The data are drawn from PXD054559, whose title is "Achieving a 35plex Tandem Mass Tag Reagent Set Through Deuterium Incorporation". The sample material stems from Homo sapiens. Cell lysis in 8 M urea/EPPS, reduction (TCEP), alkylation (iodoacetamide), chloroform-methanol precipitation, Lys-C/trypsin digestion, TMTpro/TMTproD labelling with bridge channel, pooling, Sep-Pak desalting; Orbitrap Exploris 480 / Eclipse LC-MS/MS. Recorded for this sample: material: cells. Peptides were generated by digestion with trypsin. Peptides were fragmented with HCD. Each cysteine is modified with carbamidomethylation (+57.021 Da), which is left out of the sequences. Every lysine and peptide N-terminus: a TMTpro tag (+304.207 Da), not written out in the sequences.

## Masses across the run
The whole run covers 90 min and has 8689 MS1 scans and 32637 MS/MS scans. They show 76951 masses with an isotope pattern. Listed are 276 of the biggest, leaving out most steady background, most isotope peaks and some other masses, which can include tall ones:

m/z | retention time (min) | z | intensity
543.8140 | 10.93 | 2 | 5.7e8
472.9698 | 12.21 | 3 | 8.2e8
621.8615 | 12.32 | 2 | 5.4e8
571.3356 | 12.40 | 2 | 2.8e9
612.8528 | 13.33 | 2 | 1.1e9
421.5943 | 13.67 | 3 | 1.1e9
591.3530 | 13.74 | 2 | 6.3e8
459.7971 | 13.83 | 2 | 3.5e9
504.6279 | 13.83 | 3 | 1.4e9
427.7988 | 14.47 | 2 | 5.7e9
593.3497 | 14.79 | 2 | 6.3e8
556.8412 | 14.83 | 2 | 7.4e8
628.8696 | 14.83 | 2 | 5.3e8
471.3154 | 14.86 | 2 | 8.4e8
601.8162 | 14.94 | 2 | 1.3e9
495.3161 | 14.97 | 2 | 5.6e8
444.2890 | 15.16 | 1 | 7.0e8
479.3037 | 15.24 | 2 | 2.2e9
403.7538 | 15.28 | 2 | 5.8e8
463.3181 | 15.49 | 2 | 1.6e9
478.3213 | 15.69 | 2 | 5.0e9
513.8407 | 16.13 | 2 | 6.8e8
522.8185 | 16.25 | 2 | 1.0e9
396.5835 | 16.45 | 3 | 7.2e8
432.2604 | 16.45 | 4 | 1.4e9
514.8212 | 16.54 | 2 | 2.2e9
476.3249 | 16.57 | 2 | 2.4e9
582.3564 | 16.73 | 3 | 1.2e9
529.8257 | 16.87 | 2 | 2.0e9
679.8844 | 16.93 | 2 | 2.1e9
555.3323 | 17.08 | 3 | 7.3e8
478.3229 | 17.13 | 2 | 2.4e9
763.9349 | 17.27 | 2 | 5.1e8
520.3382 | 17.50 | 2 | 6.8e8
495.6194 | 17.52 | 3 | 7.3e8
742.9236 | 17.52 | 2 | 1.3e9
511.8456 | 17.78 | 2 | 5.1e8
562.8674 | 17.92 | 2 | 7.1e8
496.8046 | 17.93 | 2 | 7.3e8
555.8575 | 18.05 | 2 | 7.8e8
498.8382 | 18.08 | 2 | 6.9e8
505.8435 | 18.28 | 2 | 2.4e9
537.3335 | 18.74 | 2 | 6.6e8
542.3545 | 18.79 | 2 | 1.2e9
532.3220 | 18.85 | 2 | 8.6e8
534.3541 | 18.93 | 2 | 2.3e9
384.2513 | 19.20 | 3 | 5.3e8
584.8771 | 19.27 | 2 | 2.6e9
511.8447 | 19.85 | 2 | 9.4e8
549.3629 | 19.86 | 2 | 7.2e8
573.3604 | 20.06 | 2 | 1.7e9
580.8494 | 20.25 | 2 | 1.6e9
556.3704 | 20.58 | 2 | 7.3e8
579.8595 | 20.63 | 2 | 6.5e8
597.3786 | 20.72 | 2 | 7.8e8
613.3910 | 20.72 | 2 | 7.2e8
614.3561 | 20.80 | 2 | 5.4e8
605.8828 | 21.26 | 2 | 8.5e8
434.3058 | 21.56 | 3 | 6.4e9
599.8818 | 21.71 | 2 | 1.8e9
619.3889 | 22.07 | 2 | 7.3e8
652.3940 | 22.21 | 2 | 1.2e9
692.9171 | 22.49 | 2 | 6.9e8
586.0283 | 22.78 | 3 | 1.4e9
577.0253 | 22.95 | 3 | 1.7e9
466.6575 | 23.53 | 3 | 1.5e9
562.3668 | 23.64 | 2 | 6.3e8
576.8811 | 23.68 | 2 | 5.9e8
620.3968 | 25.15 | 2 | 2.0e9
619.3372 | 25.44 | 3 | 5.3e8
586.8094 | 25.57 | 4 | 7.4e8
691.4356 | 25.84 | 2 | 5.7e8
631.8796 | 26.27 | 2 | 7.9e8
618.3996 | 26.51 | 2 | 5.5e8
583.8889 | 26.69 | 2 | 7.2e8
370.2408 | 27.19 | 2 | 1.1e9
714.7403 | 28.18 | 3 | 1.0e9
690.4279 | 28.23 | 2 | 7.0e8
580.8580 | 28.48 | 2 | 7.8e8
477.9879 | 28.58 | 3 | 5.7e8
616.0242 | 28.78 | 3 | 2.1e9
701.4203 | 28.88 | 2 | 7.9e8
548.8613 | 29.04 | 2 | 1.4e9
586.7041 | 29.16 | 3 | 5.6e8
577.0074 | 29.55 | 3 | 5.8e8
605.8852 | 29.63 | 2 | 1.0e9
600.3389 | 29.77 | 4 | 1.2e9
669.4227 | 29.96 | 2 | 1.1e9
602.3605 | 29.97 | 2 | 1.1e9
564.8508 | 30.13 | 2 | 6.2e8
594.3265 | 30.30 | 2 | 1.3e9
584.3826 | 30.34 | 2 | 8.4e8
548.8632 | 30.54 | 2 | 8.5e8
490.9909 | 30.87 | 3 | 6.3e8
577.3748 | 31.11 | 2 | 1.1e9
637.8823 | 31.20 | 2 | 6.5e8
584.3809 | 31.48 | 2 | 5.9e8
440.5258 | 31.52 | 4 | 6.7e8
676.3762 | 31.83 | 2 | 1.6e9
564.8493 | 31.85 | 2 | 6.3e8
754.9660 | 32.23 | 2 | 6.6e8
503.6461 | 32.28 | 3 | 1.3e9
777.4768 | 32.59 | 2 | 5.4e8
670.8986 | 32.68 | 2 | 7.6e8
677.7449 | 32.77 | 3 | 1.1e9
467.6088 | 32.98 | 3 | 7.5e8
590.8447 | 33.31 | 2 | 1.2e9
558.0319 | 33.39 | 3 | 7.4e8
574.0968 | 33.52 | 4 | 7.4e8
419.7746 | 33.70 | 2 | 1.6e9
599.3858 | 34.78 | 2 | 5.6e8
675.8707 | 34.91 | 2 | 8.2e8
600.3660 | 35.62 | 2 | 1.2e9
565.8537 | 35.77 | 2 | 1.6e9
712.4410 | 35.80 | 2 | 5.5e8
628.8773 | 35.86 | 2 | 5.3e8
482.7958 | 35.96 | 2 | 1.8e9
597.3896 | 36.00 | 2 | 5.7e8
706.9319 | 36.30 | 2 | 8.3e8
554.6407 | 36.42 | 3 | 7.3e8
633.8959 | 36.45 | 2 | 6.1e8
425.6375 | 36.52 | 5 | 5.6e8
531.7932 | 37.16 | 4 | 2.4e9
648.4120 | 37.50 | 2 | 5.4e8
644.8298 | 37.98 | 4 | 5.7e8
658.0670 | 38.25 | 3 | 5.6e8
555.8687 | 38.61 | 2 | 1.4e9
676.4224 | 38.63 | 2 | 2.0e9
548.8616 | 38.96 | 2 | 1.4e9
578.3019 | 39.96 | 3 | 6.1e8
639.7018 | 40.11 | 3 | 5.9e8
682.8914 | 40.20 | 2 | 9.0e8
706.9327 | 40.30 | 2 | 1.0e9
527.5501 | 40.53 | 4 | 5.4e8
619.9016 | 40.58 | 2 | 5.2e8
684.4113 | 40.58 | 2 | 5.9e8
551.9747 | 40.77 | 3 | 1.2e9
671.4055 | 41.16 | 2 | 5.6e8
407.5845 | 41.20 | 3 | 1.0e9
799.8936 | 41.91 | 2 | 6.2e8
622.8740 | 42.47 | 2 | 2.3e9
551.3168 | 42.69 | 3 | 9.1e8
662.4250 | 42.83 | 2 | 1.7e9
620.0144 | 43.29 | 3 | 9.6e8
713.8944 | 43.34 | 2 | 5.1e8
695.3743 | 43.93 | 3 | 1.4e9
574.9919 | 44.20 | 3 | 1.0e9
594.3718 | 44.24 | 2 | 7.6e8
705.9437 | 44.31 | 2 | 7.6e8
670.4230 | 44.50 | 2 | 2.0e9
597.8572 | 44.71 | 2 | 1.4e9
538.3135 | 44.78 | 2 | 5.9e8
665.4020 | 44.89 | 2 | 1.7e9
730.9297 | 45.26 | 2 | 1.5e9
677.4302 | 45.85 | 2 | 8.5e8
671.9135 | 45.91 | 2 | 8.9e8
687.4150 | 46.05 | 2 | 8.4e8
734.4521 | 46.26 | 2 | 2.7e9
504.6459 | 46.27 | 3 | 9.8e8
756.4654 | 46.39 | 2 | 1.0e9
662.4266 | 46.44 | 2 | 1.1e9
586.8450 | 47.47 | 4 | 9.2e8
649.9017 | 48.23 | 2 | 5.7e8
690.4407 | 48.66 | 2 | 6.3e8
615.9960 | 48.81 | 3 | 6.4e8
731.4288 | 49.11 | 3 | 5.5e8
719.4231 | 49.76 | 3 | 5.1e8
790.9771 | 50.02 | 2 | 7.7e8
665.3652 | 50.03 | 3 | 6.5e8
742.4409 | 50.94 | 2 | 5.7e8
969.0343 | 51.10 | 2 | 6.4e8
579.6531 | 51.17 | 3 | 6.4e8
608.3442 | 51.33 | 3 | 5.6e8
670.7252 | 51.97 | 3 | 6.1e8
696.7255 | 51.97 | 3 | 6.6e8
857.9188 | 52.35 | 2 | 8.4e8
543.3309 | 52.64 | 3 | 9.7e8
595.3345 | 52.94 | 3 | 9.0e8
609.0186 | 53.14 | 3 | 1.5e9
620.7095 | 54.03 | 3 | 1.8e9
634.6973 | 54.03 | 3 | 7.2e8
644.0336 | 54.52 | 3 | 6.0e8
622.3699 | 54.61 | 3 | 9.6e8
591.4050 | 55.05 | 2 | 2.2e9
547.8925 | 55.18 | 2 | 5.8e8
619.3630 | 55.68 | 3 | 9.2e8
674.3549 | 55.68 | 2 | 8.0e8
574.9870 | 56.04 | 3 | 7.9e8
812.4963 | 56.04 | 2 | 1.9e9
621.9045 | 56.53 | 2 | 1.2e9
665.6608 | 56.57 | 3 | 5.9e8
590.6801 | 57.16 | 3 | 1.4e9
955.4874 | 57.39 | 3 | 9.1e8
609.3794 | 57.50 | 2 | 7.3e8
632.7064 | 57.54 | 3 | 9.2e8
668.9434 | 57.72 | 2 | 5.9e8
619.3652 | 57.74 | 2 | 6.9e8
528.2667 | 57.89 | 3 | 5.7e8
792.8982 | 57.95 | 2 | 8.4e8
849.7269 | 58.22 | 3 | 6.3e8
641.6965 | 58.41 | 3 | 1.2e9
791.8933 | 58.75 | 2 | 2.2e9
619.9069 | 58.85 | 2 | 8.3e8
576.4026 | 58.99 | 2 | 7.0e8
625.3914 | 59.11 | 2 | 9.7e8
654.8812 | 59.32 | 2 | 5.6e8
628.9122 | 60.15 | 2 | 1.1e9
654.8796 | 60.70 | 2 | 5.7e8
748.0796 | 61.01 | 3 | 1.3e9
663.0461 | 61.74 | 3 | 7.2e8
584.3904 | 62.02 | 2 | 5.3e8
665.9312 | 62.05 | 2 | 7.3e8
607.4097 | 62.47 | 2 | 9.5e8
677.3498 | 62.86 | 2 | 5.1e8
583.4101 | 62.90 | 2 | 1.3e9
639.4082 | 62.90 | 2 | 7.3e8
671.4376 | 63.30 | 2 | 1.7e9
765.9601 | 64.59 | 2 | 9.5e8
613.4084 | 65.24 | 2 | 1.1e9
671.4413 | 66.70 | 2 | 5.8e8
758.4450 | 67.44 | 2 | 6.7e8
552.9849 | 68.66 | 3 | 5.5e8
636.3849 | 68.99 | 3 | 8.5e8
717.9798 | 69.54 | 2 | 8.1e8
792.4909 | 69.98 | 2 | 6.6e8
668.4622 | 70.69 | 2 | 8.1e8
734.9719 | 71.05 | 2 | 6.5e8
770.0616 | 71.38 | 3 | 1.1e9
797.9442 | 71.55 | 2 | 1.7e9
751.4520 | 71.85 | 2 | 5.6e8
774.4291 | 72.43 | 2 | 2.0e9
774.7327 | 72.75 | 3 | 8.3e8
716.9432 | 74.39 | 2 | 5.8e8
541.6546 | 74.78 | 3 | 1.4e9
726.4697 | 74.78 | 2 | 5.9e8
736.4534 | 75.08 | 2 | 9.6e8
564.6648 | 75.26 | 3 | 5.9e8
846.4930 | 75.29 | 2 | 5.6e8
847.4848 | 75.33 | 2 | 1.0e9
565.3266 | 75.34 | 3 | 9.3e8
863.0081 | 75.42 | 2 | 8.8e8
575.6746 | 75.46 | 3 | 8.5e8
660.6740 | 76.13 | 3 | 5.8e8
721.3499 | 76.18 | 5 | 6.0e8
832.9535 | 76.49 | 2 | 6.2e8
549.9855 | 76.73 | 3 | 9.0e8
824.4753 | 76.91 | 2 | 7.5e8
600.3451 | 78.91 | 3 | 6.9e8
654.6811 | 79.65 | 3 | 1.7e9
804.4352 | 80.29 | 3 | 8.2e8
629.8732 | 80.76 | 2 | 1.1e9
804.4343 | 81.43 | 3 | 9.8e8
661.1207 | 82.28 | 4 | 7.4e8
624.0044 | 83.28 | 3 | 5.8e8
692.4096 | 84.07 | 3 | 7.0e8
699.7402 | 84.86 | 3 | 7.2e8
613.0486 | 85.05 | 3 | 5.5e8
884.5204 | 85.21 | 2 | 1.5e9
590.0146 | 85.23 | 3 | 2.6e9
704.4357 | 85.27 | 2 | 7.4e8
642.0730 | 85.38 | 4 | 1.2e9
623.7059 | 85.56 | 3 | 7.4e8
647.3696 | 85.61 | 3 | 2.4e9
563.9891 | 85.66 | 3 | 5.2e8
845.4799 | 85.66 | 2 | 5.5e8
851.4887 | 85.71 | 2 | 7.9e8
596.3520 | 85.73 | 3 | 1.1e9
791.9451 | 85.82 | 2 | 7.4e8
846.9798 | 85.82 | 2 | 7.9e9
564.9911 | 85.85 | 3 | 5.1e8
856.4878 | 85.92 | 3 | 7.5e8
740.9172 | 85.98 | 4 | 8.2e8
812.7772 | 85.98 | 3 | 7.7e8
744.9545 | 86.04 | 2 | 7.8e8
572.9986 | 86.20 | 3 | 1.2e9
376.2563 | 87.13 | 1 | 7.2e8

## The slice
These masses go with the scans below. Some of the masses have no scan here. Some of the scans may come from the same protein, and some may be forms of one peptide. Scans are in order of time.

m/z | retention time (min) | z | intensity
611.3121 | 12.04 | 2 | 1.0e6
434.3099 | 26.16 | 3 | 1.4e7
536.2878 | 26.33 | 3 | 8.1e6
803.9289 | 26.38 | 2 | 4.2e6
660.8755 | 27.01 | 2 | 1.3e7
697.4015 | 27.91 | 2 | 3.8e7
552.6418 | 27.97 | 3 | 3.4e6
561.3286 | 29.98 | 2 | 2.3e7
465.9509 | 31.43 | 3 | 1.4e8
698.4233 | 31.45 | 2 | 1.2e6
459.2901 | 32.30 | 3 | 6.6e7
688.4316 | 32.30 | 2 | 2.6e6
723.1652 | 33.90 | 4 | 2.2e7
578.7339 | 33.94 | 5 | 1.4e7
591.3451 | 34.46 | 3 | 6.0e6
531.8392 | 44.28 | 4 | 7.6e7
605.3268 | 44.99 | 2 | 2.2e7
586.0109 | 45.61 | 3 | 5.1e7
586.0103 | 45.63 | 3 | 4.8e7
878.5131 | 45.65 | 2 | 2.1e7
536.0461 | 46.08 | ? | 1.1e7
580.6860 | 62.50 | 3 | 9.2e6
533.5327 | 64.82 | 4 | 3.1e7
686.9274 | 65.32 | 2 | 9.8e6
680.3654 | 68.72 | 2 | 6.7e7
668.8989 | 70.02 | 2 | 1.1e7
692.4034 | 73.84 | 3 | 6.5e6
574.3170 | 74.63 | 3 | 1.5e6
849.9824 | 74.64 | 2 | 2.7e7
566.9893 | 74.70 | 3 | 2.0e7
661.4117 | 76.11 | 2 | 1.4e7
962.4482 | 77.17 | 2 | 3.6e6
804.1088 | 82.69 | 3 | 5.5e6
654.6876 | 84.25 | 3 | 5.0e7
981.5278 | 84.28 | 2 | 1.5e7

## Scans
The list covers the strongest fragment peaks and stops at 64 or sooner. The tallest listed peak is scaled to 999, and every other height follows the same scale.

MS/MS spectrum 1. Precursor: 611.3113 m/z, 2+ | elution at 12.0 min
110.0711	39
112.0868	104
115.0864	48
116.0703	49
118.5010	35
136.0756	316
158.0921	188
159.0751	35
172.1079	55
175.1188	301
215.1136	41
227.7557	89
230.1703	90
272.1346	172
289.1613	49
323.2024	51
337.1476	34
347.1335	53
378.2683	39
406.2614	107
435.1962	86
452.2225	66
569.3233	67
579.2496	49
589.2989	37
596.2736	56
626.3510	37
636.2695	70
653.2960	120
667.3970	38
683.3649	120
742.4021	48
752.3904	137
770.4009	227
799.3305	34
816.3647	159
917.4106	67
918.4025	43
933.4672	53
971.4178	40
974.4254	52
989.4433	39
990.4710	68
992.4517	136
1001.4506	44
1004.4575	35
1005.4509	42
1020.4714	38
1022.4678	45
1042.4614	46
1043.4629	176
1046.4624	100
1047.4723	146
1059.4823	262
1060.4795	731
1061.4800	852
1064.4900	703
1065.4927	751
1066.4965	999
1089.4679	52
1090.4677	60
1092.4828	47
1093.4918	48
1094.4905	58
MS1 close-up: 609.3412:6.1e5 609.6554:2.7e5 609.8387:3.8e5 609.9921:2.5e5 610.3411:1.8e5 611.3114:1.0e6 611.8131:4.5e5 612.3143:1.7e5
Peptide call: TYGGSYGGR
How sure: 0.99
Protein: RNA-binding protein FXR2 (FXR2, P51116)
Peak annotations:
y1: 175.1188
y3: 289.1613
y4: 452.2225
y6: 596.2736
y7: 653.2960
y8: 816.3647
b1: 406.2614
b2: 569.3233
b3: 626.3510
b4: 683.3649
b5: 770.4009
b6: 933.4672
b7: 990.4710
y1-NH3: 158.0921
y2-NH3: 215.1136
y3-NH3: 272.1346
y4-NH3: 435.1962
y6-NH3: 579.2496
y7-NH3: 636.2695
y8-NH3: 799.3305
b5-H2O: 752.3904
a1: 378.2683
a5: 742.4021
imm(R-NH3): 112.0868
imm(Y): 136.0756

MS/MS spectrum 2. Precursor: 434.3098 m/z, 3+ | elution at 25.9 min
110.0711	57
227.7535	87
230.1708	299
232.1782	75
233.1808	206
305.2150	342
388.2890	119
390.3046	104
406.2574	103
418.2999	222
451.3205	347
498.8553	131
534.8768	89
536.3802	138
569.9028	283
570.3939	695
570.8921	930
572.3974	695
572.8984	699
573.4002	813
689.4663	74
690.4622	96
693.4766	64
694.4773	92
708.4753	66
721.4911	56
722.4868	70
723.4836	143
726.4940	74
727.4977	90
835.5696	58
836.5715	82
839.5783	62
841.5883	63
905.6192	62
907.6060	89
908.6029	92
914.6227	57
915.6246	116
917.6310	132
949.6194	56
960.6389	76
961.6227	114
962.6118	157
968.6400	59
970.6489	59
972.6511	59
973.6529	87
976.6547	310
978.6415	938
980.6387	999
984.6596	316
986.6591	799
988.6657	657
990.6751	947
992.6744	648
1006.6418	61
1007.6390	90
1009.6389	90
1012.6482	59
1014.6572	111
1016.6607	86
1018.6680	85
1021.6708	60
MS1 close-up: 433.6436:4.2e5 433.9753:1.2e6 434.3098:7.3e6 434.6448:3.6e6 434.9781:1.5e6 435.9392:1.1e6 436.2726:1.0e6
Peptide call: none found

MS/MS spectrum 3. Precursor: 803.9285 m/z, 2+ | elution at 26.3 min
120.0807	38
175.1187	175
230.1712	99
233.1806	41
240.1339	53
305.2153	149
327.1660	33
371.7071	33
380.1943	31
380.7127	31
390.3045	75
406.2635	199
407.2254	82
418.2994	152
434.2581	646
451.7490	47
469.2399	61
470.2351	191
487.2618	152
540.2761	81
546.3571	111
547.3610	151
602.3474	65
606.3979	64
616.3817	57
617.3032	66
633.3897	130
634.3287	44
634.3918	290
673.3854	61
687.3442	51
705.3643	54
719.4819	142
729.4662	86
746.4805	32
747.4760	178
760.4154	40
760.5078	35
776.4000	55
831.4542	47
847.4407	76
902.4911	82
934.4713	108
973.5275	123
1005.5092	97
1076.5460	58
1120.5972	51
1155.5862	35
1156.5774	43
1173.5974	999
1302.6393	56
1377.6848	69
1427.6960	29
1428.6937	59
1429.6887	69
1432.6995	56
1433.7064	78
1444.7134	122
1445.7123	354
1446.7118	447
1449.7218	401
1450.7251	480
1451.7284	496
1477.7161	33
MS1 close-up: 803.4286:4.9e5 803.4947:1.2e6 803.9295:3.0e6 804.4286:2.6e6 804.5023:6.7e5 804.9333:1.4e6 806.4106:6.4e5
Peptide call: EPAASAAAFPSQR
How sure: 0.99
Protein: Zinc finger protein 281 (ZNF281, Q9Y2X9)
Peak annotations:
y1: 175.1187
y4: 487.2618
y5: 634.3287
y6: 705.3643
y7: 776.4000
y8: 847.4407
y9: 934.4713
y10: 1005.5092
y11: 1076.5460
y12: 1173.5974
b1: 434.2581
b3: 602.3474
b4: 673.3854
b5: 760.4154
b6: 831.4542
b7: 902.4911
b8: 973.5275
b9: 1120.5972
y4-NH3: 470.2351
y5-NH3: 617.3032
y7-NH3++: 380.1943
y12-H2O: 1155.5862
y12-NH3: 1156.5774
a1: 406.2635
int(PAA): 240.1339
int(PAAS): 327.1660
int(PAASAA): 469.2399
imm(F): 120.0807
intact tag: 305.2153

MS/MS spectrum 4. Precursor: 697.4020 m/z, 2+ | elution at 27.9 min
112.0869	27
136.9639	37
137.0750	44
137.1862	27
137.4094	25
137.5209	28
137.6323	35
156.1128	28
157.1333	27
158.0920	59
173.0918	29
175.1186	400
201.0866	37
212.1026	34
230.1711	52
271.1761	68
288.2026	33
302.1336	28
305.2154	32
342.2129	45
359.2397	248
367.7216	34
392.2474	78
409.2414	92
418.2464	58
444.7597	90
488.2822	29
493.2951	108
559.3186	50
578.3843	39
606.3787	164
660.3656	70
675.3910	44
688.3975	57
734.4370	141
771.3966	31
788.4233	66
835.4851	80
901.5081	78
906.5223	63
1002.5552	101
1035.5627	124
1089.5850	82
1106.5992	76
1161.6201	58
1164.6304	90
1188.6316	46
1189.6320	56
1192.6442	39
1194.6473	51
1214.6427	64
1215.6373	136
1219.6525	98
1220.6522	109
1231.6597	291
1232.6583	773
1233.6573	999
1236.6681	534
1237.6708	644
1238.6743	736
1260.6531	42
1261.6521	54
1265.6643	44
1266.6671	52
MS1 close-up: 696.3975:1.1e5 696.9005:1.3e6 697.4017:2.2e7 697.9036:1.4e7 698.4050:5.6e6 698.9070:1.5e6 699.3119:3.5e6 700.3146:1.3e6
Peptide call: STIQTAEALR
How sure: 0.99
Protein: 6-phosphofructo-2-kinase/fructose-2,6-bisphosphatase 3 (PFKFB3, Q16875)
Peak annotations:
y1: 175.1186
y2: 288.2026
y3: 359.2397
y4: 488.2822
y5: 559.3186
y6: 660.3656
y7: 788.4233
y8: 901.5081
y9: 1002.5552
b1: 392.2474
b2: 493.2951
b3: 606.3787
b4: 734.4370
b5: 835.4851
b6: 906.5223
b7: 1035.5627
b8: 1106.5992
y1-NH3: 158.0920
y2-NH3: 271.1761
y3-NH3: 342.2129
y7-NH3: 771.3966
a3: 578.3843
prec-H2O++: 688.3975
int(TAE): 302.1336
imm(R-NH3): 112.0869
intact tag: 305.2154

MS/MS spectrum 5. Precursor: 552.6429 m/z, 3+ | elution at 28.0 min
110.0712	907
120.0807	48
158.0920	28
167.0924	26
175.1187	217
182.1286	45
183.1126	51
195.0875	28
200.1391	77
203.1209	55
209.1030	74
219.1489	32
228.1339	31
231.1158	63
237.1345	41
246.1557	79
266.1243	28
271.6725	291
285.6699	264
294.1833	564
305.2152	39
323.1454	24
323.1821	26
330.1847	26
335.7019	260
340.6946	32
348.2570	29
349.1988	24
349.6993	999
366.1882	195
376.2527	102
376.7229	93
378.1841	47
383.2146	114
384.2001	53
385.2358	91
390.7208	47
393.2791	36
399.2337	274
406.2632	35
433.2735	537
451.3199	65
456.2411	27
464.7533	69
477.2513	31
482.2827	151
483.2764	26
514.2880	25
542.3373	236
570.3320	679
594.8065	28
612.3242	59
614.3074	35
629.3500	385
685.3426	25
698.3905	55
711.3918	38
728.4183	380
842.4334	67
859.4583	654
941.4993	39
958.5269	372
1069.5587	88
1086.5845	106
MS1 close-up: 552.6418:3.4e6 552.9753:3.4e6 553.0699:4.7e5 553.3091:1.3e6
Peptide call: AGHQVMVFVHAR
How sure: 0.99
Protein: Activating signal cointegrator 1 complex subunit 3 (ASCC3, Q8N3C0)
Peak annotations:
y1: 175.1187
y2: 246.1557
y3: 383.2146
y4: 482.2827
y5: 629.3500
y6: 728.4183
y7: 859.4583
y8: 958.5269
y9: 1086.5845
y10++: 612.3242
b1: 376.2527
b2: 433.2735
b3: 570.3320
b3++: 285.6699
b4: 698.3905
b4++: 349.6993
b5++: 399.2337
b6++: 464.7533
b7++: 514.2880
y1-NH3: 158.0920
y3-NH3: 366.1882
y6-NH3: 711.3918
y7-NH3: 842.4334
y8-NH3: 941.4993
y9-NH3: 1069.5587
b4-H2O++: 340.6946
b5-NH3++: 390.7208
b6-NH3++: 456.2411
a1: 348.2570
a3: 542.3373
int(GH-CO): 167.0924
int(GH): 195.0875
int(QV-CO): 200.1391
int(VM-CO): 203.1209
int(HA): 209.1030
int(QV): 228.1339
int(VM): 231.1158
int(VH): 237.1345
int(HQ): 266.1243
int(GHQ): 323.1454
int(VMV): 330.1847
int(MVF): 378.1841
int(FVH): 384.2001
int(VMVF): 477.2513
imm(H): 110.0712
imm(F): 120.0807
intact tag: 305.2152

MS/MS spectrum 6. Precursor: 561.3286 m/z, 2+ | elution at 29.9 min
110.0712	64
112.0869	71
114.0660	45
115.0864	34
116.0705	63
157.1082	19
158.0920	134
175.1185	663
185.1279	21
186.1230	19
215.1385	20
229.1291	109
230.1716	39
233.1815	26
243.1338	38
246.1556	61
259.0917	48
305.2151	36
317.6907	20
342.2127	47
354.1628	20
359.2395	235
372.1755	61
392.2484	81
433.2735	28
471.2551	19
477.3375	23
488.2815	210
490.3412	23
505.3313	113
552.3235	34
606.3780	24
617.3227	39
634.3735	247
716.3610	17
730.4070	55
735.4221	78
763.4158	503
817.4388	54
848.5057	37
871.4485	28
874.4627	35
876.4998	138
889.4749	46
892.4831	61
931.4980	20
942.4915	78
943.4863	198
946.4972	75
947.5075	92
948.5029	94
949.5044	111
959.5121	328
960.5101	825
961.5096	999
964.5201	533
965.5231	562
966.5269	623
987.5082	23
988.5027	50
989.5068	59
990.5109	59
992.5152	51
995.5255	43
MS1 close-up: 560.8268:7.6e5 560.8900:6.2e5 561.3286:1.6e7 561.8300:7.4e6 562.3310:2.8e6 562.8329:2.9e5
Peptide call: SIEELAR
How sure: 0.99
Protein: Vacuolar protein sorting-associated protein 37A (VPS37A, Q8NEZ2)
Peak annotations:
y1: 175.1185
y2: 246.1556
y3: 359.2395
y4: 488.2815
y5: 617.3227
y6: 730.4070
b1: 392.2484
b2: 505.3313
b3: 634.3735
b4: 763.4158
b5: 876.4998
y1-H2O: 157.1082
y1-NH3: 158.0920
y2-NH3: 229.1291
y3-NH3: 342.2127
y4-NH3: 471.2551
a2: 477.3375
a3: 606.3780
a4: 735.4221
a5: 848.5057
prec-H2O++: 552.3235
int(IEE-H2O): 354.1628
int(IEE): 372.1755
imm(R-NH3): 112.0869
intact tag: 305.2151

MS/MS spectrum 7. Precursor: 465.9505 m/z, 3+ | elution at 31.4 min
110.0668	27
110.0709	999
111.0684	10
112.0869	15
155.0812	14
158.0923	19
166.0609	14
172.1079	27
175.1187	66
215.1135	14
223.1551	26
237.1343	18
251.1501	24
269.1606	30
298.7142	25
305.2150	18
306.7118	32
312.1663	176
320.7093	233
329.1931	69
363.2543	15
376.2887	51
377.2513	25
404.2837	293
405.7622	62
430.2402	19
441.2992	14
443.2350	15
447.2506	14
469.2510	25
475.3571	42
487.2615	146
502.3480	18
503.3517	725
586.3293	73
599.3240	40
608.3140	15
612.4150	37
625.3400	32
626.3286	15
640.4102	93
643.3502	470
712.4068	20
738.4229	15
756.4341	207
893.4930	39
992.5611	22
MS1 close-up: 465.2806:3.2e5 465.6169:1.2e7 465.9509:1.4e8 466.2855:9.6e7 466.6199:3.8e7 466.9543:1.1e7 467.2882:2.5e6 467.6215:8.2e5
Peptide call: VVHLGVGTPGR
How sure: 0.99
Protein: Protein CMSS1 (CMSS1, Q9BQ75)
Peak annotations:
y1: 175.1187
y3: 329.1931
y4: 430.2402
y5: 487.2615
y6: 586.3293
y7: 643.3502
y8: 756.4341
y9: 893.4930
y9++: 447.2506
y10: 992.5611
b1: 404.2837
b2: 503.3517
b3: 640.4102
b3++: 320.7093
b4++: 377.2513
b5++: 405.7622
y1-NH3: 158.0923
y2-NH3: 215.1135
y3-NH3: 312.1663
y5-H2O: 469.2510
y7-H2O: 625.3400
y7-NH3: 626.3286
y8-H2O: 738.4229
a1: 376.2887
a2: 475.3571
a3: 612.4150
int(PG): 155.0812
int(HL-CO): 223.1551
int(VH): 237.1343
int(HL): 251.1501
imm(H): 110.0709
imm(R-NH3): 112.0869
intact tag: 305.2150

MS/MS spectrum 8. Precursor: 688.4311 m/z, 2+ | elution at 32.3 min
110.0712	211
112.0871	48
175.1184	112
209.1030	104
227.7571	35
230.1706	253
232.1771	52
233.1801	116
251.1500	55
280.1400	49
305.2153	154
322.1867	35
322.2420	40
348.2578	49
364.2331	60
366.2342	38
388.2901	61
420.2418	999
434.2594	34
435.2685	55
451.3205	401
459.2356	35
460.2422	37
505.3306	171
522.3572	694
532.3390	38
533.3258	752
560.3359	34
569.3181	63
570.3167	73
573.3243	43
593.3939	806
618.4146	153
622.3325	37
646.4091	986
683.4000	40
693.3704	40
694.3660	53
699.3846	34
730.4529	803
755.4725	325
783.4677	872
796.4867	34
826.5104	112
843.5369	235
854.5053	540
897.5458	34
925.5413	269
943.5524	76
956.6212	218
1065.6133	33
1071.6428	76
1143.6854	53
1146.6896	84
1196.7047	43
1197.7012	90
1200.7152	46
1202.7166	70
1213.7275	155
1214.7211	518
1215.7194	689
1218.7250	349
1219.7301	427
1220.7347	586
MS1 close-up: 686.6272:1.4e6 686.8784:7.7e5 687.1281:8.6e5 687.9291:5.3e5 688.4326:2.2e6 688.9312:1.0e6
Peptide call: DILHAAK
How sure: 0.99
Protein: Activating signal cointegrator 1 complex subunit 3 (ASCC3, Q8N3C0)
Peak annotations:
y1: 451.3205
y2: 522.3572
y3: 593.3939
y4: 730.4529
y5: 843.5369
y6: 956.6212
b1: 420.2418
b2: 533.3258
b3: 646.4091
b4: 783.4677
b5: 854.5053
b6: 925.5413
y5-NH3: 826.5104
a2: 505.3306
a3: 618.4146
a4: 755.4725
a6: 897.5458
int(HA): 209.1030
int(LH): 251.1500
int(HAA): 280.1400
int(LHA): 322.1867
int(ILH): 364.2331
int(ILHA): 435.2685
imm(H): 110.0712
intact tag: 305.2153

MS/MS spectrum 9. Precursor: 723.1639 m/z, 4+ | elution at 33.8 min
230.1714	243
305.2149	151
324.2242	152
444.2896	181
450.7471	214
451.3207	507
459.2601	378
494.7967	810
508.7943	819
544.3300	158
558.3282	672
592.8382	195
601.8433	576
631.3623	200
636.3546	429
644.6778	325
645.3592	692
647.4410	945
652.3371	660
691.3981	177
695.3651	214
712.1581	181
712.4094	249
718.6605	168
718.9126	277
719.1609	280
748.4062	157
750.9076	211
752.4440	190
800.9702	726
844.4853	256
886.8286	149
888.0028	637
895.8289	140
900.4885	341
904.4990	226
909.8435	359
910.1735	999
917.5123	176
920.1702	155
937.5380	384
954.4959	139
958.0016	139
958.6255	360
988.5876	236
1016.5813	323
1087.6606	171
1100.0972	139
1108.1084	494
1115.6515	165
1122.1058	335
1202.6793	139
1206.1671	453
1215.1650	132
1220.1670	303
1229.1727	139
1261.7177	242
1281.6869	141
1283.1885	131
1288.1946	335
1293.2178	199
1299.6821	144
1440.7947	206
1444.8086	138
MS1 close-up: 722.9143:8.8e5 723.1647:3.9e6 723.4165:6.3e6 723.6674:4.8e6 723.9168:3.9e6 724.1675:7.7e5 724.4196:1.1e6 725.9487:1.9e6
Peptide call: RPTSNGVVSSPNSTSRPTLPVK
How sure: 0.99
Protein: SUZ RNA-binding domain-containing (SZRD1, Q7Z422)
Peak annotations:
y1: 451.3207
y3: 647.4410
y3++: 324.2242
y6: 958.6255
y11++: 752.4440
y12++: 800.9702
y13++: 844.4853
y14++: 888.0028
y15++: 937.5380
y21++: 1215.1650
b6: 917.5123
b6++: 459.2601
b7: 1016.5813
b7++: 508.7943
b8: 1115.6515
b8++: 558.3282
b9: 1202.6793
b9++: 601.8433
b10++: 645.3592
b12++: 750.9076
b16+++: 644.6778
b19++: 1122.1058
b19+++: 748.4062
b21++: 1220.1670
y21-H2O++: 1206.1671
b6-NH3: 900.4885
b6-NH3++: 450.7471
b9-H2O++: 592.8382
b10-H2O++: 636.3546
b16-NH3++: 958.0016
a7: 988.5876
a8: 1087.6606
prec-H2O++++: 718.6605
prec-NH3++++: 718.9126
intact tag: 305.2149
prec-NH3++++ M+1: 719.1609

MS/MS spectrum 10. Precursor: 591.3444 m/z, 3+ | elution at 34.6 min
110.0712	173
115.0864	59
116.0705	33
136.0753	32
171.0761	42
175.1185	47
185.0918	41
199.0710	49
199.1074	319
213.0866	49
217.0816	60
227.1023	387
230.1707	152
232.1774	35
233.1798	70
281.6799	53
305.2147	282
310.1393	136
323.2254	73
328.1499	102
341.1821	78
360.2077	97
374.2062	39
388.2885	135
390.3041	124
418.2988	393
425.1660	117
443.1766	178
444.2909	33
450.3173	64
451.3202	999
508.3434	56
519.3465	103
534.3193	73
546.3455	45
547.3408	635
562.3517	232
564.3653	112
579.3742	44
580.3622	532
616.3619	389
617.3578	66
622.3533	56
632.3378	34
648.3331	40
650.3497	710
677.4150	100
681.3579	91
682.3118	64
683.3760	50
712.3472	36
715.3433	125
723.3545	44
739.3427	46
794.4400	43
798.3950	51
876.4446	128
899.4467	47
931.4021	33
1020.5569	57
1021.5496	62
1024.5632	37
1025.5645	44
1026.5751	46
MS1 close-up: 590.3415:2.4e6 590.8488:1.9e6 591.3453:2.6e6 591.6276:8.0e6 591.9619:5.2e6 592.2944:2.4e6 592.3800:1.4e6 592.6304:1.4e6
Peptide call: TQM[Oxidation]LVTTPEK
How sure: 0.98
Protein: Activating signal cointegrator 1 complex subunit 3 (ASCC3, Q8N3C0)
Peak annotations:
y1: 451.3202
y2: 580.3622
y3: 677.4150
b2: 534.3193
b3: 681.3579
b4: 794.4400
y2-H2O: 562.3517
y2-H2O++: 281.6799
b3-CH4SO: 617.3578
int(TPE-H2O): 310.1393
int(TPE): 328.1499
intact tag: 305.2147

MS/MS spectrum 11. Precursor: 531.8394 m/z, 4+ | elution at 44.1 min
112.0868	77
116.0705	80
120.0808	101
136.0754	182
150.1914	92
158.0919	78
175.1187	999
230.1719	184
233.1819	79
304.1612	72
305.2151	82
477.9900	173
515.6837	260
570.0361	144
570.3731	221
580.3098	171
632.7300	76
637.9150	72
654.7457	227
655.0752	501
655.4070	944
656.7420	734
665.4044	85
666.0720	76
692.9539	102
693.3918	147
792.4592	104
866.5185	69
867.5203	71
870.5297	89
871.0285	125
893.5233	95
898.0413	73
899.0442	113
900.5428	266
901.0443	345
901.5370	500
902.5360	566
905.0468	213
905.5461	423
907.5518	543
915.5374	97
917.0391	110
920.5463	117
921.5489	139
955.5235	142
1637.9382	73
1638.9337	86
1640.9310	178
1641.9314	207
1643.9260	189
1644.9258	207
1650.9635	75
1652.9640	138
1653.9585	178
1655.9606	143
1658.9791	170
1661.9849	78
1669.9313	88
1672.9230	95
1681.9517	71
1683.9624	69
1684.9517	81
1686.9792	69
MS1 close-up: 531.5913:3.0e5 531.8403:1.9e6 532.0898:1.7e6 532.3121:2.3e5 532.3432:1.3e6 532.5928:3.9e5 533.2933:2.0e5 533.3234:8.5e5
Peptide call: KKYVIYIER
How sure: 0.99
Protein: Ribosomal protein uL24-like (RPL26L1, Q9UNX3) (or a close relative)
Peak annotations:
y1: 175.1187
y2: 304.1612
y4: 580.3098
y5: 693.3918
y6: 792.4592
y7: 955.5235
b4+++: 477.9900
b5+++: 515.6837
b6+++: 570.0361
y1-NH3: 158.0919
imm(R-NH3): 112.0868
imm(Y): 136.0754
intact tag: 305.2151
b6+++ M+1: 570.3731

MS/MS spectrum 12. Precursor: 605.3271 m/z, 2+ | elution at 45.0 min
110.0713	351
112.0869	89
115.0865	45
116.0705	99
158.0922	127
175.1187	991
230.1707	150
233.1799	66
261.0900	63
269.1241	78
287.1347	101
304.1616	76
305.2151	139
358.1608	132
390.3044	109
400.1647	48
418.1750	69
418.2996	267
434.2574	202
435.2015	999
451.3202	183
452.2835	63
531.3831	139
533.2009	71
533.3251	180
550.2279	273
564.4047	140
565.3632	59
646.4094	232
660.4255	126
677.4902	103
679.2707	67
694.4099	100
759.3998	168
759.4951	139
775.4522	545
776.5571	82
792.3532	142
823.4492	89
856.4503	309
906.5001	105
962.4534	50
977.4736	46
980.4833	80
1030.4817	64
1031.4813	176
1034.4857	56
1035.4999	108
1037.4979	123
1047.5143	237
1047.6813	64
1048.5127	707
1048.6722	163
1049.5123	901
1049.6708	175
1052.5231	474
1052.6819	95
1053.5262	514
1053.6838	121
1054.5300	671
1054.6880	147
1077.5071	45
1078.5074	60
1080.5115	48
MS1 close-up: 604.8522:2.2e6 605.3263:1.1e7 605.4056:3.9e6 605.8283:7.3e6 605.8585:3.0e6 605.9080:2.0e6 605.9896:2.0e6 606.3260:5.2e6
Peptide call: ILEDMER
How sure: 0.99
Protein: UDP-N-acetylhexosamine pyrophosphorylase-like protein 1 (UAP1L1, Q3KQV9)
Peak annotations:
y1: 175.1187
y2: 304.1616
y3: 435.2015
y4: 550.2279
y5: 679.2707
y6: 792.3532
b1: 418.2996
b2: 531.3831
b3: 660.4255
b4: 775.4522
b5: 906.5001
y1-NH3: 158.0922
y2-NH3: 287.1347
y3-NH3: 418.1750
y4-NH3: 533.2009
a1: 390.3044
int(LED): 358.1608
imm(R-NH3): 112.0869
intact tag: 305.2151

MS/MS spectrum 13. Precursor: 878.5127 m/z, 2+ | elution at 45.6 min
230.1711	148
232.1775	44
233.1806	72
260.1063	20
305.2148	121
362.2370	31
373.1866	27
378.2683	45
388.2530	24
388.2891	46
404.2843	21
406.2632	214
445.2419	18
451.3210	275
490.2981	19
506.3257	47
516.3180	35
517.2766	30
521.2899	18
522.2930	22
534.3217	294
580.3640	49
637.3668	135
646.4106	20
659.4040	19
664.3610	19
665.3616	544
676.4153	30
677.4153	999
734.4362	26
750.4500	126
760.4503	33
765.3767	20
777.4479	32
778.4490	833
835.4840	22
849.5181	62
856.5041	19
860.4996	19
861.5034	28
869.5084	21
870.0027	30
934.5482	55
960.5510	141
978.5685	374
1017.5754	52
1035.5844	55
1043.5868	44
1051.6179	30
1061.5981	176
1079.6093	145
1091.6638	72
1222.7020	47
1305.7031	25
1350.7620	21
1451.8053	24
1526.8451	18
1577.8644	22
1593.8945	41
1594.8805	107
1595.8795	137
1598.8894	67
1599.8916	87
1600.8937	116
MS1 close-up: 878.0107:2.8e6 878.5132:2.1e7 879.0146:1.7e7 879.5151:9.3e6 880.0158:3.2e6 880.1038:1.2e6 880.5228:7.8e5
Against scan 10, this peptide measures about 16.00 Da lighter. The peaks in common include scan 10's b2, y1, y2 and y3. Shifted by that mass: that scan's b3 to 665.3616, b4 to 778.4490.
Peptide call: TQMLVTTPEK
How sure: 0.99
Protein: Activating signal cointegrator 1 complex subunit 3 (ASCC3, Q8N3C0)
Peak annotations:
y1: 451.3210
y2: 580.3640
y3: 677.4153
y7: 1091.6638
y8: 1222.7020
y9: 1350.7620
b1: 406.2632
b2: 534.3217
b3: 665.3616
b4: 778.4490
b6: 978.5685
b7: 1079.6093
b9: 1305.7031
y3-H2O: 659.4040
y4-H2O: 760.4503
y5-H2O: 861.5034
b6-H2O: 960.5510
b7-H2O: 1061.5981
a1: 378.2683
a2: 506.3257
a3: 637.3668
a4: 750.4500
a7: 1051.6179
prec-H2O++: 869.5084
prec-NH3++: 870.0027
int(QM): 260.1063
intact tag: 305.2148

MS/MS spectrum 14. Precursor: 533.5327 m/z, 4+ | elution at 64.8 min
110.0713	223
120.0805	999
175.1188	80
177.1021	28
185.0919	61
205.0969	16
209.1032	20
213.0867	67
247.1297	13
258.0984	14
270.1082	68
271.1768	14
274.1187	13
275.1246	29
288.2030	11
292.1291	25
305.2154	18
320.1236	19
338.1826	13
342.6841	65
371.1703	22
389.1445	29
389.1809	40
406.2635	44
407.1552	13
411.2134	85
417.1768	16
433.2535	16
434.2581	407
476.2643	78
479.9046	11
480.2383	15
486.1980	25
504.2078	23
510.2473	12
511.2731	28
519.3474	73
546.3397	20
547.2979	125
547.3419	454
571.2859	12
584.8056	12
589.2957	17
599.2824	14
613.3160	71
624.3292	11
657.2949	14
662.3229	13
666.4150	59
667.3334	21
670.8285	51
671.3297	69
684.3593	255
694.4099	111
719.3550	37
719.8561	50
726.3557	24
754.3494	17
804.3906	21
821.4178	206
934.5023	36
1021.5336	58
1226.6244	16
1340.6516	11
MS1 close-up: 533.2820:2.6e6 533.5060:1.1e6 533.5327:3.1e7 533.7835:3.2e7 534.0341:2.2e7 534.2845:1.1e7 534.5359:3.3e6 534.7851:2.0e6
Peptide call: ELFPDGFSIHHAGMLR
How sure: 0.99
Protein: Activating signal cointegrator 1 complex subunit 3 (ASCC3, Q8N3C0)
Peak annotations:
y1: 175.1188
y2: 288.2030
y4: 476.2643
y5: 547.2979
y6: 684.3593
y6++: 342.6841
y7: 821.4178
y7++: 411.2134
y8: 934.5023
y9: 1021.5336
y9++: 511.2731
y10++: 584.8056
y11++: 613.3160
y12: 1340.6516
y12++: 670.8285
y13++: 719.3550
y13+++: 479.9046
b1: 434.2581
b2: 547.3419
b3: 694.4099
y2-NH3: 271.1768
y6-NH3: 667.3334
y7-NH3: 804.3906
y12-NH3++: 662.3229
a1: 406.2635
a2: 519.3474
a3: 666.4150
int(GF-CO): 177.1021
int(PD-CO): 185.0919
int(GF): 205.0969
int(HA): 209.1032
int(PD): 213.0867
int(HH-CO): 247.1297
int(PDG): 270.1082
int(GFS-H2O): 274.1187
int(HH): 275.1246
int(GFS): 292.1291
int(DGF): 320.1236
int(SIH): 338.1826
int(DGFS): 407.1552
int(FPDG): 417.1768
int(PDGFS): 504.2078
imm(H): 110.0713
imm(F): 120.0805
intact tag: 305.2154
y13+++ M+1: 480.2383
y12++ M+1: 671.3297
y13++ M+1: 719.8561

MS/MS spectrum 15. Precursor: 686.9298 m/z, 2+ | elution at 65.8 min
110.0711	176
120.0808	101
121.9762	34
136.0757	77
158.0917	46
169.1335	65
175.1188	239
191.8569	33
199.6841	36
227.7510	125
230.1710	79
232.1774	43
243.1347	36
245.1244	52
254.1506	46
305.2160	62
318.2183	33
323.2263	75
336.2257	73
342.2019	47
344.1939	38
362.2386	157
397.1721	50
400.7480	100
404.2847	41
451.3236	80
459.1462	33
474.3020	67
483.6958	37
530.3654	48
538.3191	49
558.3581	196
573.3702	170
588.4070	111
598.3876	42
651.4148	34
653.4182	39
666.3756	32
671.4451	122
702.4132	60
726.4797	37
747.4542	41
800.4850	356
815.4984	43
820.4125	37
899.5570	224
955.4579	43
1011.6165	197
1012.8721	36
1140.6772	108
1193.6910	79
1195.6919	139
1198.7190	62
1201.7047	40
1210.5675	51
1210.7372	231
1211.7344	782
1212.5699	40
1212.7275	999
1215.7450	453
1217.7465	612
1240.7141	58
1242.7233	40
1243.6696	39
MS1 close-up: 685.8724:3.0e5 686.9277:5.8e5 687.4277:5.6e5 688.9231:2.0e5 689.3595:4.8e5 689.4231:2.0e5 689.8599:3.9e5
Peptide call: GPVLEVIVSR
How sure: 0.99
Protein: Activating signal cointegrator 1 complex subunit 3 (ASCC3, Q8N3C0)
Peak annotations:
y1: 175.1188
y4: 474.3020
y5: 573.3702
y6: 702.4132
y7: 815.4984
y9: 1011.6165
b1: 362.2386
b3: 558.3581
b4: 671.4451
b5: 800.4850
b6: 899.5570
b9: 1198.7190
y1-NH3: 158.0917
y2-NH3: 245.1244
y3-NH3: 344.1939
a3: 530.3654
int(VLE): 342.2019
int(PVLEV): 538.3191
intact tag: 305.2160

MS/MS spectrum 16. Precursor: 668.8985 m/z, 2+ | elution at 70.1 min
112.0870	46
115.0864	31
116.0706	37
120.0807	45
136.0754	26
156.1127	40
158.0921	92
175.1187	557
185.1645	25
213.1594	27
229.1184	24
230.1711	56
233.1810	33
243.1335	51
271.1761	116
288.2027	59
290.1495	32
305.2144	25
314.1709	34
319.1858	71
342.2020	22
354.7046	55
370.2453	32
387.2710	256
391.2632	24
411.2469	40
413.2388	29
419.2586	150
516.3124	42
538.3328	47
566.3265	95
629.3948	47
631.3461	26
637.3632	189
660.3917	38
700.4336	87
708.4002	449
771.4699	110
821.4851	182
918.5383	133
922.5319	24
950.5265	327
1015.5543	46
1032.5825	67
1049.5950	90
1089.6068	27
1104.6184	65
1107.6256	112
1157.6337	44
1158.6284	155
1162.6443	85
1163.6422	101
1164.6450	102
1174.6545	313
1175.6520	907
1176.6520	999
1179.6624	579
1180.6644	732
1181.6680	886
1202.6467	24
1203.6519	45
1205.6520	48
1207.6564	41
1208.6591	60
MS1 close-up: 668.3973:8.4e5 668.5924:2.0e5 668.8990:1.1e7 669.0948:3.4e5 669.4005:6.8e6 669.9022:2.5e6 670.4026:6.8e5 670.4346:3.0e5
Peptide call: NFAALEVLR
How sure: 0.99
Protein: UDP-N-acetylhexosamine pyrophosphorylase-like protein 1 (UAP1L1, Q3KQV9)
Peak annotations:
y1: 175.1187
y2: 288.2027
y3: 387.2710
y4: 516.3124
y5: 629.3948
y6: 700.4336
y7: 771.4699
y8: 918.5383
b1: 419.2586
b2: 566.3265
b3: 637.3632
b4: 708.4002
b5: 821.4851
b6: 950.5265
b7: 1049.5950
y1-NH3: 158.0921
y2-NH3: 271.1761
y3-NH3: 370.2453
a1: 391.2632
a2: 538.3328
a6: 922.5319
prec-NH3++: 660.3917
int(FAA): 290.1495
int(ALE): 314.1709
int(LEV): 342.2020
int(ALEV): 413.2388
imm(R-NH3): 112.0870
imm(F): 120.0807
intact tag: 305.2144

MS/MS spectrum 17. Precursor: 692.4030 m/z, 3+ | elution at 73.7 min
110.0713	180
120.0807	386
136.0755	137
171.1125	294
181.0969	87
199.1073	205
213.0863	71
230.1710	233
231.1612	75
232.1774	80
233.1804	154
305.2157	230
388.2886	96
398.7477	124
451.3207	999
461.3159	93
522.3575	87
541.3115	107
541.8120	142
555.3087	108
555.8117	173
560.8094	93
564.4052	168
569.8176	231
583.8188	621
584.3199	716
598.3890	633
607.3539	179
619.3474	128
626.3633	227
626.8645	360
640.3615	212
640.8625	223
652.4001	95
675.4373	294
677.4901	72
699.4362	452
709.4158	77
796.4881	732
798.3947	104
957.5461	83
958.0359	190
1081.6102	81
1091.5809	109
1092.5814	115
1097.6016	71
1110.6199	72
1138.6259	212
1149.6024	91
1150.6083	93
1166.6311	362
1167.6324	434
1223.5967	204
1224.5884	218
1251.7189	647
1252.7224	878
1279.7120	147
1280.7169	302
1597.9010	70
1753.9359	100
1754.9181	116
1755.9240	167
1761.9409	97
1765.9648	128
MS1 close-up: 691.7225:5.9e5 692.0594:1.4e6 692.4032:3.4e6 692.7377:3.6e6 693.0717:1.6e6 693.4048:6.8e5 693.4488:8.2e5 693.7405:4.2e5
Peptide call: RYPLSGMGLPTFK
How sure: 0.99
Protein: Alkyldihydroxyacetonephosphate synthase, peroxisomal (AGPS, O00116)
Peak annotations:
y1: 451.3207
y2: 598.3890
y3: 699.4362
y4: 796.4881
y4++: 398.7477
b1: 461.3159
b1++: 231.1612
b7++: 555.3087
b8: 1166.6311
b8++: 583.8188
b9: 1279.7120
b9++: 640.3615
b2-NH3: 607.3539
b7-NH3: 1092.5814
b8-NH3: 1149.6024
a9: 1251.7189
imm(F): 120.0807
imm(Y): 136.0755
intact tag: 305.2157
b8++ M+1: 584.3199
b9++ M+1: 640.8625
b8-NH3 M+1: 1150.6083
b8 M+1: 1167.6324
a9 M+1: 1252.7224

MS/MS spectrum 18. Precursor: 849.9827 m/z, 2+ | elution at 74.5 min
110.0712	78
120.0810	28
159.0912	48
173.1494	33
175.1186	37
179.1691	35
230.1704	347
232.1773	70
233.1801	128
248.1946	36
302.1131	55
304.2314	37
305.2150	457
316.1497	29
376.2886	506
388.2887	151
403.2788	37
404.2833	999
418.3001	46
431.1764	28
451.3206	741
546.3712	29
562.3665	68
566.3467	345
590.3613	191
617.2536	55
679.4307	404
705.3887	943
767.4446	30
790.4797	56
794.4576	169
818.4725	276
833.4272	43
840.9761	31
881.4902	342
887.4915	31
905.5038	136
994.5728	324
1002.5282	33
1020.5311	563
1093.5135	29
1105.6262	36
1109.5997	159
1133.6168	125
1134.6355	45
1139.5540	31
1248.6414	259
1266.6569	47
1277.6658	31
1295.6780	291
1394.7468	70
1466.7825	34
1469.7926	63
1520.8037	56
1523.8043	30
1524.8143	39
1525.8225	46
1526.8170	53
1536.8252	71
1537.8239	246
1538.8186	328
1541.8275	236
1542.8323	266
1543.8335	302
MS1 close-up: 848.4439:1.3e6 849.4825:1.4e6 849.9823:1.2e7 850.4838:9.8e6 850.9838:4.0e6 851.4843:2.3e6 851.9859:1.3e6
Peptide call: VWDLSDIDK
How sure: 0.99
Protein: Epidermal growth factor receptor substrate 15-like 1 (EPS15L1, Q9UBC2)
Peak annotations:
y1: 451.3206
y2: 566.3467
y3: 679.4307
y4: 794.4576
y5: 881.4902
y6: 994.5728
y7: 1109.5997
y8: 1295.6780
b1: 404.2833
b2: 590.3613
b3: 705.3887
b4: 818.4725
b5: 905.5038
b6: 1020.5311
b7: 1133.6168
b8: 1248.6414
y8-H2O: 1277.6658
b5-H2O: 887.4915
b6-H2O: 1002.5282
a1: 376.2886
a2: 562.3665
a4: 790.4797
a7: 1105.6262
prec-H2O++: 840.9761
int(WD): 302.1131
int(DLS): 316.1497
int(DLSD): 431.1764
imm(W): 159.0912
intact tag: 305.2150

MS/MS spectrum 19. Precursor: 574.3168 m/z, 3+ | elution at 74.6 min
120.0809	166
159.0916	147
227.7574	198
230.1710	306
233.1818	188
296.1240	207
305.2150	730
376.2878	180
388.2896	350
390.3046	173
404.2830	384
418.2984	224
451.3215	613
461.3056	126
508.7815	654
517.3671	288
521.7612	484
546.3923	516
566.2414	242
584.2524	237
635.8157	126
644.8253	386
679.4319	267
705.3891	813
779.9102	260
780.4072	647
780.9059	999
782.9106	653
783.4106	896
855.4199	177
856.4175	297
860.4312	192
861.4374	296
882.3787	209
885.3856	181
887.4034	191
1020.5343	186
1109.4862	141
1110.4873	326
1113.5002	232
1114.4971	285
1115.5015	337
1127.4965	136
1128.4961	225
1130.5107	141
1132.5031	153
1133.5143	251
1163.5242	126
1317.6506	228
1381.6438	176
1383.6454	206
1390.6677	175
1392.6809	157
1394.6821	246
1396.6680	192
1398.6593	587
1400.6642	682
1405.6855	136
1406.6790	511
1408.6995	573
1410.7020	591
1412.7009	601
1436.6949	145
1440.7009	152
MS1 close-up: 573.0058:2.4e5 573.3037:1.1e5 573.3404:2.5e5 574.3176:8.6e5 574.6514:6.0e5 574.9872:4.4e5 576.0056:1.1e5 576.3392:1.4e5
Against scan 18, the neutral mass is about 21.98 Da heavier. The peaks in common include that scan's b1, b3, y1 and y3. Shifted by that mass: that scan's y8 to 1317.6506.
Peptide call: VWDLSDIDK plus a sodium ion in place of a proton (+21.982 Da), site not determined
How sure: 0.90
Protein: Epidermal growth factor receptor substrate 15-like 1 (EPS15L1, Q9UBC2)
Peak annotations:
y1: 451.3215
y3: 679.4319
y6++: 508.7815
y8: 1317.6506
b1: 404.2830
b3: 705.3891
a1: 376.2878
imm(W): 159.0916
intact tag: 305.2150

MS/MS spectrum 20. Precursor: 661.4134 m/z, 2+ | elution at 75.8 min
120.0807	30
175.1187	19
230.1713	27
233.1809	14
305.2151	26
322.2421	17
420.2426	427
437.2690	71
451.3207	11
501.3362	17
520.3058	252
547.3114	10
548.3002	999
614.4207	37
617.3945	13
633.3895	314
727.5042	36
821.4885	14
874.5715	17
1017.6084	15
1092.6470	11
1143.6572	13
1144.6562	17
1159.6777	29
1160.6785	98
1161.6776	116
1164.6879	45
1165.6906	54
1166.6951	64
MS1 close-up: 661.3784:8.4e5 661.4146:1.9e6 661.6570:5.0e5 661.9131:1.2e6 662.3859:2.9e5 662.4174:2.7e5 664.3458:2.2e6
Peptide call: PVLIFVSSR
How sure: 0.85
Protein: Activating signal cointegrator 1 complex subunit 3 (ASCC3, Q8N3C0)
Peak annotations:
y1: 175.1187
y7: 821.4885
b2: 501.3362
b3: 614.4207
b4: 727.5042
b5: 874.5715
imm(F): 120.0807
intact tag: 305.2151

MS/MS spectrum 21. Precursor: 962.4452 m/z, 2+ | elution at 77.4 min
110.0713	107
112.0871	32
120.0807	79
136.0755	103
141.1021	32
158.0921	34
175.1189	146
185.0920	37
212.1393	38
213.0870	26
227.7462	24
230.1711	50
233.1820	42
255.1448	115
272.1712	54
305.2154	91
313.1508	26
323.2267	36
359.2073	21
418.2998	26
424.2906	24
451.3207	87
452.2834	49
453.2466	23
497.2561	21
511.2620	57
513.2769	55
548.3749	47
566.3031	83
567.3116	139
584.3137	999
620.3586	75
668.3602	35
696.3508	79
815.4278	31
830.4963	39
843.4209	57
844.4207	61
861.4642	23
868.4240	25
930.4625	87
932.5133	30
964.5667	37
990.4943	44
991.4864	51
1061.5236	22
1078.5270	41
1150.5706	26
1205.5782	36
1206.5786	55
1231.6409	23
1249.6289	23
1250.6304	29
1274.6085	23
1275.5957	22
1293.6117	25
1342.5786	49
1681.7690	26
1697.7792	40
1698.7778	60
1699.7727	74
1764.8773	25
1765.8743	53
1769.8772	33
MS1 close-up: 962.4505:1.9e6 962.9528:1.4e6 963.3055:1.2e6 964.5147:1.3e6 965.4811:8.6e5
Peptide call: not identified

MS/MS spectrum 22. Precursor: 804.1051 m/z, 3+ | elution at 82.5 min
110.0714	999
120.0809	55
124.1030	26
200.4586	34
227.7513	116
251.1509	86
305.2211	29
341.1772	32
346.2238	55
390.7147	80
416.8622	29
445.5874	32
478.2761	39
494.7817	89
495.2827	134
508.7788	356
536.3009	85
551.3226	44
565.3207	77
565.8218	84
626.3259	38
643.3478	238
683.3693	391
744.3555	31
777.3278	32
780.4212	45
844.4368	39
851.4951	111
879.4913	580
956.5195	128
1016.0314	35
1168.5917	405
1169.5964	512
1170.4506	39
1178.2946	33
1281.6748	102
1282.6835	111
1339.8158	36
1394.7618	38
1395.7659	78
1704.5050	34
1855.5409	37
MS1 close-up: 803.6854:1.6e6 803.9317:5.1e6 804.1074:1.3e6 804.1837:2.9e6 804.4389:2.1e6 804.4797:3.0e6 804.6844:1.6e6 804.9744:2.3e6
Peptide call: SSGFPVHLLPDIAEPGSVAGR
How sure: 0.90
Protein: Sedoheptulokinase (SHPK, Q9UHJ6)
Peak annotations:
y7: 643.3478
y10: 956.5195
y12: 1168.5917
y13: 1281.6748
y14: 1394.7618
b3: 536.3009
b4: 683.3693
b5: 780.4212
b6: 879.4913
b7++: 508.7788
b8++: 565.3207
y7-NH3: 626.3259
a6: 851.4951
int(HL): 251.1509
imm(H): 110.0714
imm(F): 120.0809
b8++ M+1: 565.8218
y12 M+1: 1169.5964
y13 M+1: 1282.6835

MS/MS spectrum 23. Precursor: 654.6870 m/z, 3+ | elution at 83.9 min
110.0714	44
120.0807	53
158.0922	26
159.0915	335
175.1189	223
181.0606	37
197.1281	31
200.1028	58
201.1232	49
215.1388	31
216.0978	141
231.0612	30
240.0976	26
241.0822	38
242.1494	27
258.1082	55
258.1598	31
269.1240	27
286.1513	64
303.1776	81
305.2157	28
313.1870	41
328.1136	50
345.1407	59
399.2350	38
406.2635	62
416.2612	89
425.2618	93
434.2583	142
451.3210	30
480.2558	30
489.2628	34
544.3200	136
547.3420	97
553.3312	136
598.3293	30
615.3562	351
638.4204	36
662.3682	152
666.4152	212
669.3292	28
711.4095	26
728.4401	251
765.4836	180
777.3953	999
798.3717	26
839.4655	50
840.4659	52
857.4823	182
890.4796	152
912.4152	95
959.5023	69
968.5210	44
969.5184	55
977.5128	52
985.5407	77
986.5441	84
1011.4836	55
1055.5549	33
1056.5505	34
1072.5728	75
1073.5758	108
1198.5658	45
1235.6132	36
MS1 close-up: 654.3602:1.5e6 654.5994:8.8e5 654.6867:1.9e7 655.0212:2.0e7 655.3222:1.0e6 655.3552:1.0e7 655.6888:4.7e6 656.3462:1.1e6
Peptide call: ELDDISQEIAQLQR
How sure: 0.99
Protein: Epidermal growth factor receptor substrate 15-like 1 (EPS15L1, Q9UBC2)
Peak annotations:
y1: 175.1189
y2: 303.1776
y3: 416.2612
y4: 544.3200
y5: 615.3562
y6: 728.4401
y7: 857.4823
y8: 985.5407
y9: 1072.5728
b1: 434.2583
b2: 547.3420
b3: 662.3682
b4: 777.3953
b5: 890.4796
b6: 977.5128
y1-NH3: 158.0922
y2-NH3: 286.1513
y3-NH3: 399.2350
y5-NH3: 598.3293
y6-NH3: 711.4095
y7-H2O: 839.4655
y8-NH3: 968.5210
y9-NH3: 1055.5549
b6-H2O: 959.5023
a1: 406.2635
int(AQ): 200.1028
int(IS): 201.1232
int(SQ): 216.0978
int(DD): 231.0612
int(QE-H2O): 240.0976
int(QL): 242.1494
int(QE): 258.1082
int(IAQ): 313.1870
int(SQE): 345.1407
intact tag: 305.2157
y7-H2O M+1: 840.4659
y8 M+1: 986.5441
y9-NH3 M+1: 1056.5505

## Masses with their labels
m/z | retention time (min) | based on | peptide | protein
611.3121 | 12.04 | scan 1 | TYGGSYGGR | FXR2
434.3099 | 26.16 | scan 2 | no label | -
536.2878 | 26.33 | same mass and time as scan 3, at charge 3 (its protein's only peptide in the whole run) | EPAASAAAFPSQR | ZNF281 (rests on one peptide)
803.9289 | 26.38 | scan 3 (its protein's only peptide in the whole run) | EPAASAAAFPSQR | ZNF281 (rests on one peptide)
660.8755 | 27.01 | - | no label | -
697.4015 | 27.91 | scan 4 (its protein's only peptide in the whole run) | STIQTAEALR | PFKFB3 (rests on one peptide)
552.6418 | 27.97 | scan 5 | AGHQVMVFVHAR | ASCC3
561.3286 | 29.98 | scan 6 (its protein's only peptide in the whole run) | SIEELAR | VPS37A (rests on one peptide)
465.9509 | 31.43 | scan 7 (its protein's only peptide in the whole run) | VVHLGVGTPGR | CMSS1 (rests on one peptide)
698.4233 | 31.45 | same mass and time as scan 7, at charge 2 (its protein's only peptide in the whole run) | VVHLGVGTPGR | CMSS1 (rests on one peptide)
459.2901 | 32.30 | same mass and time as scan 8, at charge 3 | DILHAAK | ASCC3
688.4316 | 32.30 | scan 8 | DILHAAK | ASCC3
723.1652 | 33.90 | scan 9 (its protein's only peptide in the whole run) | RPTSNGVVSSPNSTSRPTLPVK | SZRD1 (rests on one peptide)
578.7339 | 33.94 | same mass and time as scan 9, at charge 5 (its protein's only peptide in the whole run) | RPTSNGVVSSPNSTSRPTLPVK | SZRD1 (rests on one peptide)
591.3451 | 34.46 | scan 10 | TQM[Oxidation]LVTTPEK | ASCC3
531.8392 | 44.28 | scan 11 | KKYVIYIER | RPL26L1 (or a close relative)
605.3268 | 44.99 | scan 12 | ILEDMER | UAP1L1
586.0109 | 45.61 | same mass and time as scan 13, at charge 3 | TQMLVTTPEK | ASCC3
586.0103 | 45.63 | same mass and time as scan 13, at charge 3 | TQMLVTTPEK | ASCC3
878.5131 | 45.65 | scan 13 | TQMLVTTPEK | ASCC3
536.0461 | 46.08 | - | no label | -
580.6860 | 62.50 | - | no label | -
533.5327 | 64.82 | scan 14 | ELFPDGFSIHHAGMLR | ASCC3
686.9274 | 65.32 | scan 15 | GPVLEVIVSR | ASCC3
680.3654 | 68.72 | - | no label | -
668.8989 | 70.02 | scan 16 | NFAALEVLR | UAP1L1
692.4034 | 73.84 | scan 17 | RYPLSGMGLPTFK | AGPS
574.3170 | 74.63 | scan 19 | VWDLSDIDK, carrying a sodium ion in place of a proton (+21.982 Da) at an undetermined site | EPS15L1
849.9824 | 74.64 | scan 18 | VWDLSDIDK | EPS15L1
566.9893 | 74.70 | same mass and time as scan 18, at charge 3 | VWDLSDIDK | EPS15L1
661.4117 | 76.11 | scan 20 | PVLIFVSSR | ASCC3
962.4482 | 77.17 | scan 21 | no label | -
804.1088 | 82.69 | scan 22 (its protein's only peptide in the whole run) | SSGFPVHLLPDIAEPGSVAGR | SHPK (rests on one peptide)
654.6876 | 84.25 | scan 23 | ELDDISQEIAQLQR | EPS15L1
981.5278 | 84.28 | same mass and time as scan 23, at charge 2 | ELDDISQEIAQLQR | EPS15L1

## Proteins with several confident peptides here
- Scans 5, 8, 10, 13, 14, 15 and 20: 6 peptides of Activating signal cointegrator 1 complex subunit 3 (ASCC3, Q8N3C0). These scans cover residues 72-78, 578-587, 714-725, 773-788, 1463-1472 and 1557-1565 of its 2202 residues.
- Scans 12 and 16: 2 peptides of UDP-N-acetylhexosamine pyrophosphorylase-like protein 1 (UAP1L1, Q3KQV9). These scans cover residues 238-244 and 394-402 of its 507 residues.
- Scans 18, 19 and 23: 2 peptides of Epidermal growth factor receptor substrate 15-like 1 (EPS15L1, Q9UBC2). These scans cover residues 167-175 and 385-398 of its 864 residues.